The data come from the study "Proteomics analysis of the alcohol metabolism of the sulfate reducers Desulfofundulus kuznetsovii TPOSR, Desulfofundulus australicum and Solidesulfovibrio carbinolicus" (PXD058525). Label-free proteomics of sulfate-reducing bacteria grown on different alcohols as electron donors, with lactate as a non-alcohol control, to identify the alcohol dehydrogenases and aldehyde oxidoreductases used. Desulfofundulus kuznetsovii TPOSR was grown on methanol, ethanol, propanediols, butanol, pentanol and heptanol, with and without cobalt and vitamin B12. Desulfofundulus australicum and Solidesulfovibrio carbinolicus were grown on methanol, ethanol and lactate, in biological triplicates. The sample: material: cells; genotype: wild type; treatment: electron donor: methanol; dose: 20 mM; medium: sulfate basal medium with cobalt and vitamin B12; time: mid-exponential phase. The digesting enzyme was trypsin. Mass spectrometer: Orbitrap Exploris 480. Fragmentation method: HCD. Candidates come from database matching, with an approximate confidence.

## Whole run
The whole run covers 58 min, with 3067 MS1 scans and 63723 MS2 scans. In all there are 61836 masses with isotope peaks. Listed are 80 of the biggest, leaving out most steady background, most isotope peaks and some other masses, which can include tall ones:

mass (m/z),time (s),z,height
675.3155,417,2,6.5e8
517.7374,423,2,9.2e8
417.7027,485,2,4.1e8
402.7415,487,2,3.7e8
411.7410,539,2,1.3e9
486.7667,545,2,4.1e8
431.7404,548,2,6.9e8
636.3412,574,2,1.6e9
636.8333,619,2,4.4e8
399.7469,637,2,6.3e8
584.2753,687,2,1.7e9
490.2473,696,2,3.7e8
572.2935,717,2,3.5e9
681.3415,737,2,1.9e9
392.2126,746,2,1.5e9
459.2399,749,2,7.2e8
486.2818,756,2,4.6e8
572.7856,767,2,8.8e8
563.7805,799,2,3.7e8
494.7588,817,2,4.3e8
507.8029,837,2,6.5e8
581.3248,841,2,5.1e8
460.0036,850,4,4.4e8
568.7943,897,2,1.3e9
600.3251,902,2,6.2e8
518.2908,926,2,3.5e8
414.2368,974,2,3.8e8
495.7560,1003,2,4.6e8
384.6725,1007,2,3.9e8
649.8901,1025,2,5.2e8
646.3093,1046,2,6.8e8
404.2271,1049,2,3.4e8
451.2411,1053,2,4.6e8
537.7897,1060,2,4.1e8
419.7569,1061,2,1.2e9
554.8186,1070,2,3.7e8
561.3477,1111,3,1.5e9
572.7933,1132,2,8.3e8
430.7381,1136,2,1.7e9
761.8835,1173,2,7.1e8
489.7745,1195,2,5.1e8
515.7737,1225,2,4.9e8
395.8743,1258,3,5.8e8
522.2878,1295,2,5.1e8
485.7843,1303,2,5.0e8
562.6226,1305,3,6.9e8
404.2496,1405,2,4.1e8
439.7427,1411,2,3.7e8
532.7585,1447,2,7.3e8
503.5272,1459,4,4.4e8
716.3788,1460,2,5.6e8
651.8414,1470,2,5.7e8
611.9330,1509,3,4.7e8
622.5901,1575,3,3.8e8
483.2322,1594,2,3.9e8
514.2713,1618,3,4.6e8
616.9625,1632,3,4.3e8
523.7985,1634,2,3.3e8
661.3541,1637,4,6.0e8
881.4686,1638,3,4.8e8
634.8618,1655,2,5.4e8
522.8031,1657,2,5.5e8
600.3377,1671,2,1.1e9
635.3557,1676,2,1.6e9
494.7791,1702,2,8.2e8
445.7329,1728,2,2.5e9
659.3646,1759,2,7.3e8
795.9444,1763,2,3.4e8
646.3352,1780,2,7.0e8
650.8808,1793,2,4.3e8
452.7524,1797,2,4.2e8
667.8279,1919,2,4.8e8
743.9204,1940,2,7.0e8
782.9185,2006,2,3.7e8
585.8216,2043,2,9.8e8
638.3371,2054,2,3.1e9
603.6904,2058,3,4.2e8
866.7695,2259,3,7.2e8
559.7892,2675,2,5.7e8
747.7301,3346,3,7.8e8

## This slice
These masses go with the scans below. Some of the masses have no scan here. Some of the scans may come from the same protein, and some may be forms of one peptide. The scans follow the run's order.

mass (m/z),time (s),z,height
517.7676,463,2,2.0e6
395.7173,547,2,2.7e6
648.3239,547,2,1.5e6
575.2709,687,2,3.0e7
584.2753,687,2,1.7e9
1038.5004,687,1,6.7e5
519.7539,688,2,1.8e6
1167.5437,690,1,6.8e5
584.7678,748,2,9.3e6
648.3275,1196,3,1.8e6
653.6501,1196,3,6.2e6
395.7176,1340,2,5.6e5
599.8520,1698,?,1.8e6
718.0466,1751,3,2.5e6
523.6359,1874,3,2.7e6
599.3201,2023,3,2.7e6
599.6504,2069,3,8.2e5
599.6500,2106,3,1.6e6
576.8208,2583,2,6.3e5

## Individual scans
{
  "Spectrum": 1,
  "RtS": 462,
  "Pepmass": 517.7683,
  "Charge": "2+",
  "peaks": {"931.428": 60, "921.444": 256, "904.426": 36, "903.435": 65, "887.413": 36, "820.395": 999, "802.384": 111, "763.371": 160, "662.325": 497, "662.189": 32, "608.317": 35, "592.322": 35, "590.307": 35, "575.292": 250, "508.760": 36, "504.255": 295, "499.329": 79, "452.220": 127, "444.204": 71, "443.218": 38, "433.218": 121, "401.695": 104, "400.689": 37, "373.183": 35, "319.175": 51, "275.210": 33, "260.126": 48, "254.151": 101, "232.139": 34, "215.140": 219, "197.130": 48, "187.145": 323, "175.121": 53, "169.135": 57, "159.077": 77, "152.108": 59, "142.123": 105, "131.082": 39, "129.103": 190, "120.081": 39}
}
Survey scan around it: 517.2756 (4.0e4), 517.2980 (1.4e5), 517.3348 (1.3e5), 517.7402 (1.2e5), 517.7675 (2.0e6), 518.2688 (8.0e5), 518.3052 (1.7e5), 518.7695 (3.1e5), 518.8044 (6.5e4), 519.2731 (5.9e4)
Annotation: 820.40: y9; 662.33: y7; 187.15: a2; 504.26: y5; 921.44: y10; 575.29: y6; 215.14: b2; 763.37: y8; 452.22: y10-18^2; 433.22: y4; 802.38: y9-18; 401.70: y9-18^2; 254.15: b3-18; 159.08: internal TG; 903.44: y10-18; 175.12: y1; 319.18: y3; 260.13: internal TGT; 197.13: b2-18; 131.08: internal TG-28; 508.76: prec-18^2; 373.18: y8-18^2; 232.14: y2
Ranked matches:
  LTGTSAANSGR [99%]

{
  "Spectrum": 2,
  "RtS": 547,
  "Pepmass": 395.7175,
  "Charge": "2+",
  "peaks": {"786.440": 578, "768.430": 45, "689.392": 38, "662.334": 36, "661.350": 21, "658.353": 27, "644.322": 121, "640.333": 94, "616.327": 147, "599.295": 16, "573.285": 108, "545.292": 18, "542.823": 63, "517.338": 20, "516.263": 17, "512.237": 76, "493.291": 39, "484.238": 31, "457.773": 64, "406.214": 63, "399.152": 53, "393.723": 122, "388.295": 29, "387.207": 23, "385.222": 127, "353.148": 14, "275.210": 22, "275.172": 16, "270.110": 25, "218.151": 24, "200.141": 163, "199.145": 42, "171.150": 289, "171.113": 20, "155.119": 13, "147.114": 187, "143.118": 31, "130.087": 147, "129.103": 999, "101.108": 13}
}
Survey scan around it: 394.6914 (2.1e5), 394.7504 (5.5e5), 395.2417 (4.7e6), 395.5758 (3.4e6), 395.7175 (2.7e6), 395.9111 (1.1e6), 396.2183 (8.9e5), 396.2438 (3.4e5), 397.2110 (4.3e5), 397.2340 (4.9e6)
Annotation: 129.10: y1-18; 147.11: y1; 200.14: y2-18; 616.33: a6; 130.09: y1-17; 385.22: b3; 644.32: b6; 573.29: b5; 406.21: y4; 218.15: y2; 387.21: prec-17^2; 545.29: a5; 516.26: b4; 275.17: y3; 101.11: immonium K
Ranked matches:
  RIDMGAK [95%]

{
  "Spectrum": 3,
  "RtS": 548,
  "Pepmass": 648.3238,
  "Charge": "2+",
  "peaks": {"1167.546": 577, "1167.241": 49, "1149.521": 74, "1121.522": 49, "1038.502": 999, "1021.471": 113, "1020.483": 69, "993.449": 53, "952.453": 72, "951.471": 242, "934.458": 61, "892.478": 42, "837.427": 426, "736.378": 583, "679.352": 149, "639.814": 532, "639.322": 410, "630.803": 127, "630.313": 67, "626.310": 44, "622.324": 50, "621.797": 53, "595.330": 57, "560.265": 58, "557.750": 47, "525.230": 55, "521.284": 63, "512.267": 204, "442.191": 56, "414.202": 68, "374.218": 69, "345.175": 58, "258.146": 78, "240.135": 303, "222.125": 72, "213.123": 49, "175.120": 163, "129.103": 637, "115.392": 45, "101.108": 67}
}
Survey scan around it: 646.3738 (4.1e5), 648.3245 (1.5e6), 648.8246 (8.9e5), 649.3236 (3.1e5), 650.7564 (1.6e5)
Annotation: 1038.50: y10; 736.38: y7; 1167.55: y11; 639.81: prec-17^2; 837.43: y8; 639.32: prec-18^2; 240.14: b2-18; 951.47: y9; 175.12: y1; 679.35: y6; 1021.47: y10-17; 258.15: b2; 1149.52: y11-18; 1020.48: y10-18; 374.22: y3; 101.11: a1; 521.28: y4; 934.46: y9-17; 345.18: b3; 560.27: b5; 442.19: b4-17; 622.32: y5; 1121.52: b11
Ranked matches:
  KESNTGGTFAQR [99%]

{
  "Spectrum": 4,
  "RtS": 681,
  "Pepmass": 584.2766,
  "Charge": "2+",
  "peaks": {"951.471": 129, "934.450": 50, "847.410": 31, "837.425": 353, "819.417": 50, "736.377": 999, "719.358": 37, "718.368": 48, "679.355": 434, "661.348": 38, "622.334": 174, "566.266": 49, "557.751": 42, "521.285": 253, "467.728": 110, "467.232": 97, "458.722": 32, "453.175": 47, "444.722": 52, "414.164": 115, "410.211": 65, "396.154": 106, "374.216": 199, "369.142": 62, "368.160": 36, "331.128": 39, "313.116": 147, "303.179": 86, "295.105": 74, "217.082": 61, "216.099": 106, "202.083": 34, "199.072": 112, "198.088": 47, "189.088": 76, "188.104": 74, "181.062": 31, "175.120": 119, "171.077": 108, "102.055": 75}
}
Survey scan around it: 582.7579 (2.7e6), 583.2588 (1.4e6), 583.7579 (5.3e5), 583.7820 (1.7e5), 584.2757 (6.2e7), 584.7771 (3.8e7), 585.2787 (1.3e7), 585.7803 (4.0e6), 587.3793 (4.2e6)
Against scan 3, this peptide measures about 128.09 Da lighter. Recurring here: scan 3's y1, y3, y4, y5, y6, y7, y8 and y9. Moved by the same mass: scan 3's b3 to 217.08 (b2 here).
Annotation: 736.38: y7; 679.36: y6; 837.43: y8; 521.29: y4; 374.22: y3; 622.33: y5; 313.12: b3-18; 951.47: y9; 175.12: y1; 414.16: b4-18; 199.07: b2-18; 467.73: y9-17^2; 216.10: internal NT; 467.23: y9-18^2; 303.18: y2; 189.09: a2; 102.06: a1; 188.10: internal NT-28; 410.21: y8-18^2; 217.08: b2; 819.42: y8-18; 934.45: y9-17; 718.37: y7-18; 198.09: internal NT-18; 331.13: b3; 661.35: y6-18; 202.08: internal SN
Ranked matches:
  ESNTGGTFAQR [99%]

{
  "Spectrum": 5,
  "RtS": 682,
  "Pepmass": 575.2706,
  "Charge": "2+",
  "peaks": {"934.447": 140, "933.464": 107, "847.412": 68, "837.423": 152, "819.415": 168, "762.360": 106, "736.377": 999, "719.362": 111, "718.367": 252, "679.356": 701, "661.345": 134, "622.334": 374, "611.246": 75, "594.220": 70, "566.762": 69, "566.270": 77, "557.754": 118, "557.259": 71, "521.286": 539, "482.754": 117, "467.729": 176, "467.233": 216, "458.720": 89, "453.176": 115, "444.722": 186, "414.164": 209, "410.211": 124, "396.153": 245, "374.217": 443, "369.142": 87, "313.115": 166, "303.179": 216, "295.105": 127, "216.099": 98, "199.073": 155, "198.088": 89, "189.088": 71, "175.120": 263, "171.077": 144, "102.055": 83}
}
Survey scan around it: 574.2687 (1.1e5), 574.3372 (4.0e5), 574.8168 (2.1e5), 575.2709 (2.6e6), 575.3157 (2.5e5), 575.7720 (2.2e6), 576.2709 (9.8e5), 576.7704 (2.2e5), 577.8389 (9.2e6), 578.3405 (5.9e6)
Compared with scan 4, this peptide measures about 18.01 Da lighter. Recurring here: that scan's y1, y2, y3, y4, y5, y6 and y7. Moved by the same mass: that scan's y8 to 819.42, y9 to 933.46.
Annotation: 736.38: y7; 679.36: y6; 521.29: y4; 374.22: y3; 622.33: y5; 175.12: y1; 718.37: y7-18; 396.15: b4-18; 303.18: y2; 467.23: y9^2; 414.16: b4; 819.42: y8; 313.12: b3-18; 199.07: b2-18; 661.35: y6-18; 410.21: y8^2; 453.18: b5-18; 933.46: y9; 216.10: internal GGT; 198.09: internal NT[-18.0106]; 458.72: y9-17^2; 102.06: a1; 566.27: prec-18^2; 611.25: b7-18; 189.09: a2; 566.76: prec-17^2
Ranked matches:
  ESNT[-18.0106]GGTFAQR [60%]
  ES[-18.0106]NTGGTFAQR [15%]
  E[-18.0106]SNTGGTFAQR [5%]
The doubt is over which residue is modified.

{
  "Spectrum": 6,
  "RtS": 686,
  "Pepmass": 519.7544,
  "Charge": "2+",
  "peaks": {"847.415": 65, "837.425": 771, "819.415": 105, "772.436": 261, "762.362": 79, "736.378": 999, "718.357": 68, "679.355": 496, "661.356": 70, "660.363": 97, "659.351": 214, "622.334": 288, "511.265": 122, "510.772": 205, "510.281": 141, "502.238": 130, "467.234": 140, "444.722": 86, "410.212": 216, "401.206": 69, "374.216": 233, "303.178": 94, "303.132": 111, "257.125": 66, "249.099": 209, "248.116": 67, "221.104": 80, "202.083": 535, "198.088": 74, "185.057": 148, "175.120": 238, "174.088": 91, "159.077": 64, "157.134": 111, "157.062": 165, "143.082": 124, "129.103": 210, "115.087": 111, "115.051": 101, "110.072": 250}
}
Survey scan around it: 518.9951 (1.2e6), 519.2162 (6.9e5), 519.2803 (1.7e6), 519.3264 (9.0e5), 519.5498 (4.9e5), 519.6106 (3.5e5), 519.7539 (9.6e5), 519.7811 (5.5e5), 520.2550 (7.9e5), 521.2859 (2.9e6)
Against scan 4, the neutral mass is about 129.04 Da lighter. The two peak together, so the shorter may have broken off the longer in the ion source. Recurring here: that scan's y1, y2, y3, y5, y6, y7 and y8. Shifted by that mass: scan 4's b3 to 202.08 (b2 here).
Annotation: 736.38: y7; 837.43: y8; 202.08: b2; 679.36: y6; 622.33: y5; 175.12: y1; 374.22: y3; 410.21: y8-18^2; 185.06: b2-17; 467.23: y9-18^2; 303.13: b3; 819.42: y8-18; 115.05: internal GG; 303.18: y2; 174.09: a2; 159.08: internal TG
Ranked matches:
  SNTGGTFAQR [99%]

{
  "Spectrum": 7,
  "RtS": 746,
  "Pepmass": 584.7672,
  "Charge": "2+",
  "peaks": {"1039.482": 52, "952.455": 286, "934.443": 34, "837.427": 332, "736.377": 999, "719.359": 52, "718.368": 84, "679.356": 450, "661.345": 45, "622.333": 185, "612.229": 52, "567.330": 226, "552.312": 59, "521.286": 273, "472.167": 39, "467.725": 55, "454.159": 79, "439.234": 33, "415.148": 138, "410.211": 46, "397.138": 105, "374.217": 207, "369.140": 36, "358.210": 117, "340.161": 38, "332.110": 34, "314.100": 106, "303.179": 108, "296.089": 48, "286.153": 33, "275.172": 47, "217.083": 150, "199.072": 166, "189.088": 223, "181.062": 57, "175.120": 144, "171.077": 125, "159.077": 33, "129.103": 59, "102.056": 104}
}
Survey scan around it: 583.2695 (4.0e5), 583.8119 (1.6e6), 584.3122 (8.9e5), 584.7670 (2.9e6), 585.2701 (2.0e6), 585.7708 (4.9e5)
Relative to scan 4, this peptide measures about 0.98 Da heavier. Recurring here: scan 4's y1, y2, y3, y4, y5, y6, y7 and y8. Shifted by that mass: that scan's b3 to 332.11, y9 to 952.46.
Annotation: 736.38: y7; 679.36: y6; 837.43: y8; 952.46: y9; 521.29: y4; 189.09: a2; 374.22: y3; 622.33: y5; 199.07: b2-18; 217.08: b2; 175.12: y1; 415.15: b4-18; 303.18: y2; 314.10: b3-18; 102.06: a1; 718.37: y7-18; 467.73: y9-18^2; 1039.48: y10; 410.21: y8-18^2; 661.35: y6-18; 472.17: b5-18; 934.44: y9-18; 332.11: b3; 286.15: y2-17; 159.08: internal TG
Ranked matches:
  ESN[+0.9840]TGGTFAQR [99%]

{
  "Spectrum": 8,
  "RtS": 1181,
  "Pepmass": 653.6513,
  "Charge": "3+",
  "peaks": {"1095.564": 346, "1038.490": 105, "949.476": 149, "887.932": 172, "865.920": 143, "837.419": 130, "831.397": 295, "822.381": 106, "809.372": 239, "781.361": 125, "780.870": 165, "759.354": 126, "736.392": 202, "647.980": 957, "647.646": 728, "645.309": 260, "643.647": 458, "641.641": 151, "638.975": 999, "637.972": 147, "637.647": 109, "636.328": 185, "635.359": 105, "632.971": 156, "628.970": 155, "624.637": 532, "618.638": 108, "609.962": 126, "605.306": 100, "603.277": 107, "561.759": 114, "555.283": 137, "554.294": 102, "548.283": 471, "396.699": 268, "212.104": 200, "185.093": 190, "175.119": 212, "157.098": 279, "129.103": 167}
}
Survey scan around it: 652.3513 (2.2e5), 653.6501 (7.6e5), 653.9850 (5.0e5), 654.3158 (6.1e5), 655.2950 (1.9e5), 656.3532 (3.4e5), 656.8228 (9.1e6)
Annotation: 647.98: prec-17^3; 647.65: prec-18^3; 624.64: y18^3; 831.40: y16^2; 157.10: a2; 175.12: y1; 185.09: b2; 887.93: y17^2; 780.87: y15^2; 837.42: y8; 561.76: b11^2; 603.28: b12-18^2; 822.38: y16-18^2; 1038.49: y10; 605.31: y5-17
Ranked matches:
  SPLTGGIKESNTGGTFAQR, carrying a calcium ion in place of two protons (+37.947 Da) at an undetermined site [40%]

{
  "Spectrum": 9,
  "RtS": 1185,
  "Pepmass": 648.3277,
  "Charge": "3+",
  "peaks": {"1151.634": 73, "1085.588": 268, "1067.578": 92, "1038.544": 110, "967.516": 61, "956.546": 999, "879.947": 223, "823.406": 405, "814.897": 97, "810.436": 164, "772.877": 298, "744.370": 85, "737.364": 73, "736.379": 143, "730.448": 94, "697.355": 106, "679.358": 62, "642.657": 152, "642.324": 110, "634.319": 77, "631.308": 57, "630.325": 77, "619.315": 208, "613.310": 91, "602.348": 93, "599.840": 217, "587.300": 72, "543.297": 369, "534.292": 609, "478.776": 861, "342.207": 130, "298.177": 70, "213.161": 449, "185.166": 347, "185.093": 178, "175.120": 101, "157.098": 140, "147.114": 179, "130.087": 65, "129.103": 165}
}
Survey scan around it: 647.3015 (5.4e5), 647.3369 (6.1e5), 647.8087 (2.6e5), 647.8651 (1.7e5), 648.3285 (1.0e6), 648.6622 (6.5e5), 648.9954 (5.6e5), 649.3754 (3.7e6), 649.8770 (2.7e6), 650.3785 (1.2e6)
Annotation: 823.41: y16^2; 772.88: y15^2; 879.95: y17^2; 619.32: y18^3; 185.09: b2; 642.66: prec-17^3; 736.38: y7; 157.10: a2; 642.32: prec-18^3; 175.12: y1; 814.90: y16-17^2; 744.37: y14^2; 298.18: b3; 679.36: y6
Ranked matches:
  SPLTGGIKESNTGGTFAQR plus a sodium ion in place of a proton (+21.982 Da), site not determined [40%]

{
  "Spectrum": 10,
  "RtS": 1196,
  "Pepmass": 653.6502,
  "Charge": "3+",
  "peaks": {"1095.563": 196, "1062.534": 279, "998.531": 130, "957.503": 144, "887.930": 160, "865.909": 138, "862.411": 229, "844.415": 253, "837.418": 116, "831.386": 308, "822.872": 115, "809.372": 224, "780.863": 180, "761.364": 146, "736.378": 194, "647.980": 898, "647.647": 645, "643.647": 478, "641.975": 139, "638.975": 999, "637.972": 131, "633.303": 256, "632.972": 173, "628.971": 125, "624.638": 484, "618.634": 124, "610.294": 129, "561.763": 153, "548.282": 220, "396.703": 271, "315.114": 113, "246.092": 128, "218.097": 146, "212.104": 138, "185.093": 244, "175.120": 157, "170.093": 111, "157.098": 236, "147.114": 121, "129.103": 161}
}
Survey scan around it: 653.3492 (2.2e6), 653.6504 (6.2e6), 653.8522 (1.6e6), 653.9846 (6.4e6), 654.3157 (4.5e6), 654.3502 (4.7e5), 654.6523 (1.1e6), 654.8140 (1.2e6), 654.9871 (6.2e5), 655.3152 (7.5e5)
Annotation: 647.98: prec-17^3; 647.65: prec-18^3; 624.64: y18^3; 831.39: y16^2; 185.09: b2; 157.10: a2; 736.38: y7; 780.86: y15^2; 887.93: y17^2; 175.12: y1; 561.76: b11^2; 837.42: y8; 822.87: y16-17^2
Ranked matches:
  SPLTGGIKESNTGGTFAQR plus a calcium ion in place of two protons (+37.947 Da), site not determined [40%]

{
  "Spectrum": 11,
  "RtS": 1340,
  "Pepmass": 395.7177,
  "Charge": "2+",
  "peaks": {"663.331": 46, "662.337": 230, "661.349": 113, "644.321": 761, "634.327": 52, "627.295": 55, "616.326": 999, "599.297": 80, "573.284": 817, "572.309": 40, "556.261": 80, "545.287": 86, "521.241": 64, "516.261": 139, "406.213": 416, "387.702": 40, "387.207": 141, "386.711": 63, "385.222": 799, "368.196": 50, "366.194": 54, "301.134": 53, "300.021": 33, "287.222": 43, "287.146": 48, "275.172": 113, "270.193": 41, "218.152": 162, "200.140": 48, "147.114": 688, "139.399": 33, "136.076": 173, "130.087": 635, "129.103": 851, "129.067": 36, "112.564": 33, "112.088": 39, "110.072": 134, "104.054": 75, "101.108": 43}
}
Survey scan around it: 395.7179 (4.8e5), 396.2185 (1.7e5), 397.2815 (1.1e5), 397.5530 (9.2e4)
The same precursor as scan 2, but 13 min later. The peaks in common include scan 2's b3, b4, b5, b6, y1, y2, y3 and y4.
Annotation: 616.33: a6; 129.10: y1-18; 573.28: b5; 385.22: b3; 644.32: b6; 147.11: y1; 130.09: y1-17; 406.21: y4; 218.15: y2; 387.21: prec-17^2; 516.26: b4; 275.17: y3; 545.29: a5; 556.26: b5-17; 104.05: immonium M; 521.24: y5; 386.71: prec-18^2; 627.30: b6-17; 634.33: y6; 368.20: b3-17; 200.14: y2-18; 287.15: b5^2; 101.11: immonium K; 270.19: b2; 112.09: immonium R-17; 129.07: internal GA
Ranked matches:
  RIDMGAK [99%]

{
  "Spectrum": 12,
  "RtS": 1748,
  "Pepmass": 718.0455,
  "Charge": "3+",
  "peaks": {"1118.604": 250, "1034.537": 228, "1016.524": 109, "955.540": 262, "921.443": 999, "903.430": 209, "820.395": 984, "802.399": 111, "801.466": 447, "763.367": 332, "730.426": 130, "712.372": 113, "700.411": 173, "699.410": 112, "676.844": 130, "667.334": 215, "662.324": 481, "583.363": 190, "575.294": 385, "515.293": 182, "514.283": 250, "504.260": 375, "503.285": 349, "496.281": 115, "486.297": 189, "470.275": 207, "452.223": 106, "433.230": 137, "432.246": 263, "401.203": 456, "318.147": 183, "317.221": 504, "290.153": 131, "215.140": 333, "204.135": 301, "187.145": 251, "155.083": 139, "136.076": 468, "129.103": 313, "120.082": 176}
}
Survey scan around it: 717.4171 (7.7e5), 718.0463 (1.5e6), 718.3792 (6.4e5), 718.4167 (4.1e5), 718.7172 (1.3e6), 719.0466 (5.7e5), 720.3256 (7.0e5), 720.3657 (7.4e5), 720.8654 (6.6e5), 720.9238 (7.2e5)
Compared with scan 1, the neutral mass is about 1117.59 Da heavier. Recurring here: scan 1's y5, y6, y7, y8, y9 and y10.
Annotation: 921.44: y10; 820.40: y9; 662.32: y7; 136.08: immonium Y; 801.47: b7; 575.29: y6; 504.26: y5; 215.14: internal LT; 763.37: y8; 955.54: b9; 187.15: internal LT-28; 1118.60: b10; 1034.54: y11; 667.33: y14-18^2; 903.43: y10-18; 470.28: b4; 583.36: b5; 318.15: internal PGY; 120.08: immonium F; 155.08: internal PG; 730.43: b6; 712.37: prec-17^3; 1016.52: y11-18; 452.22: y10-18^2
Ranked matches:
  NNKLIFAPGYLTGTSAANSGR [99%]

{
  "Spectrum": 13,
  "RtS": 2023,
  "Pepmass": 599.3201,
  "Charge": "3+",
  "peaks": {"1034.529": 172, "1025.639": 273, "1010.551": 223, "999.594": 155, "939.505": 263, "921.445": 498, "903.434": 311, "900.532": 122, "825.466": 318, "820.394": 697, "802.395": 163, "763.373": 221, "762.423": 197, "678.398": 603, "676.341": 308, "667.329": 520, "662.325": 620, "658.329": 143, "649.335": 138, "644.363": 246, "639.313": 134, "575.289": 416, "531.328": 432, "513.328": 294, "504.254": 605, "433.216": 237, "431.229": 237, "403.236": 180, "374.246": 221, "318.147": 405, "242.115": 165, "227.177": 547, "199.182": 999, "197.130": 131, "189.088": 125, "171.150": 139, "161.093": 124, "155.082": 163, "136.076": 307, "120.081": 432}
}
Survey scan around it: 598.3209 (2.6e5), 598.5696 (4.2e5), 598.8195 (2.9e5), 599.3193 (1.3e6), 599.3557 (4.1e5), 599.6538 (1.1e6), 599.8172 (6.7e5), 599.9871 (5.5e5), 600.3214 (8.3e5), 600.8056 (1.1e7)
Compared with scan 12, this peptide measures about 356.18 Da lighter. Recurring here: that scan's y5, y6, y7, y8, y9, y10 and y11. Shifted by that mass: scan 12's b6 to 374.25 (b3 here), b10 to 762.42 (b7 here).
Annotation: 199.18: a2; 820.39: y9; 662.33: y7; 504.25: y5; 227.18: b2; 667.33: y14-18^2; 921.45: y10; 120.08: immonium F; 575.29: y6; 318.15: internal PGY; 903.43: y10-18; 676.34: y14^2; 136.08: immonium Y; 433.22: y4; 431.23: internal PGYL; 763.37: y8; 374.25: b3; 762.42: b7; 1034.53: y11; 155.08: internal PG
Ranked matches:
  LIFAPGYLTGTSAANSGR [99%]
Apparently also in the isolation window: TSANFFGSVLR (2+), giving 189.09: b2; 531.33: y5; 678.40: y6; 825.47: y7; 939.51: y8; 1010.55: y9

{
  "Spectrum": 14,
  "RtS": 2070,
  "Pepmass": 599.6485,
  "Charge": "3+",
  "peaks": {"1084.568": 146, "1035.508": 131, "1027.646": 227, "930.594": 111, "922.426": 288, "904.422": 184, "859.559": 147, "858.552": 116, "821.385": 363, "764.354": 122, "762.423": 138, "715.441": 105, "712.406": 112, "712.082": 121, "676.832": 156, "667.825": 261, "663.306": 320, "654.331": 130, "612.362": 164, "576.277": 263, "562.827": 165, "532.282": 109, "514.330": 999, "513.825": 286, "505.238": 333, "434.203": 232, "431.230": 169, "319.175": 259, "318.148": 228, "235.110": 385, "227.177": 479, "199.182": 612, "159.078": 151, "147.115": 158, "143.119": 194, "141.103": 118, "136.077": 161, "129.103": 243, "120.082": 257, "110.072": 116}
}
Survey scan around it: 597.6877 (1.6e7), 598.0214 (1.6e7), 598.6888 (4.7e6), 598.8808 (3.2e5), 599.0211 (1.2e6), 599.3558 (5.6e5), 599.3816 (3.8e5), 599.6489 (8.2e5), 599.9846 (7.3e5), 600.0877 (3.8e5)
Compared with scan 13, this peptide measures about 0.99 Da heavier. Shared peaks include that scan's b2 and b7. Moved by the same mass: scan 13's y4 to 434.20, y5 to 505.24, y6 to 576.28, y7 to 663.31, y8 to 764.35.
Annotation: 199.18: a2; 227.18: b2; 821.39: y9; 505.24: y5; 663.31: y7; 922.43: y10; 576.28: y6; 667.83: y14-18^2; 319.18: y3; 120.08: immonium F; 434.20: y4; 318.15: internal PGY; 904.42: y10-18; 431.23: internal PGYL; 136.08: immonium Y; 676.83: y14^2; 159.08: internal TG; 762.42: b7; 1035.51: y11; 764.35: y8; 532.28: internal PGYLT
Ranked matches:
  LIFAPGYLTGTSAAN[+0.9840]SGR [99%]

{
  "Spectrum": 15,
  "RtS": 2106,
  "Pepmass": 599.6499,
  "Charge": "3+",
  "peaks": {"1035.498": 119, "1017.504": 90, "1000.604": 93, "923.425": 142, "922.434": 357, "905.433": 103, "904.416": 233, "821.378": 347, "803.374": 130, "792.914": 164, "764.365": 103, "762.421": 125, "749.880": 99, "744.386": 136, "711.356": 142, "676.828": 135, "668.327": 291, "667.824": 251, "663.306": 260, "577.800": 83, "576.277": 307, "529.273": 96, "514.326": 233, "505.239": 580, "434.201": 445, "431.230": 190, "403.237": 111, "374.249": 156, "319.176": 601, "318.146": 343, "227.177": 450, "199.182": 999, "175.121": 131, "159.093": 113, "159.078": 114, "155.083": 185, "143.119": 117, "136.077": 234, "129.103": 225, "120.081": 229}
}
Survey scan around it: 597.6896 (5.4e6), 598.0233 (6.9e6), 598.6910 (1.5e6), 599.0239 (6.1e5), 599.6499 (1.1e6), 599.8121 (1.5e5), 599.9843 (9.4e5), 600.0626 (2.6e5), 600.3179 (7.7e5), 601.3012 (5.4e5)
Same precursor as scan 14. Recurring here: scan 14's y5, y6, y7, y8, y9, y10, y11 and y14^2.
Annotation: 199.18: a2; 319.18: y3; 505.24: y5; 227.18: b2; 434.20: y4; 922.43: y10; 821.38: y9; 318.15: internal PGY; 576.28: y6; 668.33: y14-18^2 13C; 663.31: y7; 667.82: y14-18^2; 136.08: immonium Y; 904.42: y10-18; 120.08: immonium F; 431.23: internal PGYL; 155.08: internal PG; 374.25: b3; 676.83: y14^2; 175.12: y1; 803.37: y9-18; 762.42: b7; 1035.50: y11; 159.08: internal TG; 764.37: y8; 1017.50: y11-18
Ranked matches:
  LIFAPGYLTGTSAAN[+0.9840]SGR [99%]

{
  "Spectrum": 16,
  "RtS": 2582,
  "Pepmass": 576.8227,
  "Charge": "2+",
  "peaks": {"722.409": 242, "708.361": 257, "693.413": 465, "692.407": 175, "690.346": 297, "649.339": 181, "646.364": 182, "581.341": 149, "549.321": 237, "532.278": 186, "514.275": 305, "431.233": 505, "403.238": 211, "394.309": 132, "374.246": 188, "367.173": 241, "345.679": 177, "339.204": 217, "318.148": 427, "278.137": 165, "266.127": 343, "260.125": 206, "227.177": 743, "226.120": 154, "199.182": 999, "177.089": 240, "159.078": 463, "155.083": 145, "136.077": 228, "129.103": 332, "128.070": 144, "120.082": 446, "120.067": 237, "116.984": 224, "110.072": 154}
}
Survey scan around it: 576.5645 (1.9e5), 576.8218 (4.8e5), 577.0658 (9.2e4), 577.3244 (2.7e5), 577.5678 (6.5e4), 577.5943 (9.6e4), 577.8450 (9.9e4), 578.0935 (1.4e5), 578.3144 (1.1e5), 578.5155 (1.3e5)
Against scan 13, this peptide measures about 643.31 Da lighter. Shared peaks include scan 13's b2 and b3. Shifted by that mass: that scan's y8 to 120.07 (y1 here), y9 to 177.09 (y2 here), y10 to 278.14 (y3 here).
Annotation: 199.18: a2; 227.18: b2; 431.23: internal PGYL; 159.08: y2-18; 120.08: immonium F; 318.15: internal PGY; 690.35: y7-18; 708.36: y7; 177.09: y2; 120.07: y1; 136.08: immonium Y; 260.13: y3-18; 374.25: b3; 532.28: internal PGYLT; 278.14: y3; 226.12: internal APG; 581.34: b6-18; 155.08: internal PG
Ranked matches:
  LIFAPGYLTGT [99%]

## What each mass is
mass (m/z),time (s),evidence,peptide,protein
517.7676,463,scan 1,LTGTSAANSGR,Aldehyde ferredoxin oxidoreductase (A0A4V0YQC8)
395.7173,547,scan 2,RIDMGAK,Aldehyde ferredoxin oxidoreductase (A0A4V0YQC8)
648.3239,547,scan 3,KESNTGGTFAQR,Aldehyde ferredoxin oxidoreductase (A0A4V0YQC8)
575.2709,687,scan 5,ESNT[-18.0106]GGTFAQR (site uncertain),Aldehyde ferredoxin oxidoreductase (A0A4V0YQC8)
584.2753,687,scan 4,ESNTGGTFAQR,Aldehyde ferredoxin oxidoreductase (A0A4V0YQC8)
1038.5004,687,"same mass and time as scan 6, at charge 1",SNTGGTFAQR,Aldehyde ferredoxin oxidoreductase (A0A4V0YQC8)
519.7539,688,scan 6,SNTGGTFAQR,Aldehyde ferredoxin oxidoreductase (A0A4V0YQC8)
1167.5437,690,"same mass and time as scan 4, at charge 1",ESNTGGTFAQR,Aldehyde ferredoxin oxidoreductase (A0A4V0YQC8)
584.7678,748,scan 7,ESN[+0.9840]TGGTFAQR,Aldehyde ferredoxin oxidoreductase (A0A4V0YQC8)
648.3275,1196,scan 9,"SPLTGGIKESNTGGTFAQR plus a sodium ion in place of a proton (+21.982 Da), site not determined (only a guess)","Aldehyde ferredoxin oxidoreductase (A0A4V0YQC8), if the peptide is right"
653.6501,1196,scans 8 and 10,"SPLTGGIKESNTGGTFAQR plus a calcium ion in place of two protons (+37.947 Da), site not determined (only a guess)","Aldehyde ferredoxin oxidoreductase (A0A4V0YQC8), if the peptide is right"
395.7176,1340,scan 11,RIDMGAK,Aldehyde ferredoxin oxidoreductase (A0A4V0YQC8)
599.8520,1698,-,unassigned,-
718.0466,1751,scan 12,NNKLIFAPGYLTGTSAANSGR,Aldehyde ferredoxin oxidoreductase (A0A4V0YQC8)
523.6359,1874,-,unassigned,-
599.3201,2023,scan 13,LIFAPGYLTGTSAANSGR,Aldehyde ferredoxin oxidoreductase (A0A4V0YQC8)
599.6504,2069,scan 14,LIFAPGYLTGTSAAN[+0.9840]SGR,Aldehyde ferredoxin oxidoreductase (A0A4V0YQC8)
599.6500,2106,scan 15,LIFAPGYLTGTSAAN[+0.9840]SGR,Aldehyde ferredoxin oxidoreductase (A0A4V0YQC8)
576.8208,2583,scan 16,LIFAPGYLTGT,Aldehyde ferredoxin oxidoreductase (A0A4V0YQC8)

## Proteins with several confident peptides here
- Scans 1, 2, 3, 4, 5, 6, 7, 11, 12, 13, 14, 15 and 16: 8 peptides of Aldehyde ferredoxin oxidoreductase (C3Y92_00790, A0A4V0YQC8, Solidesulfovibrio carbinolicus). These scans cover residues 6-12, 50-70 and 84-95 of its 575 residues. Scans 8, 9 and 10 may belong here too.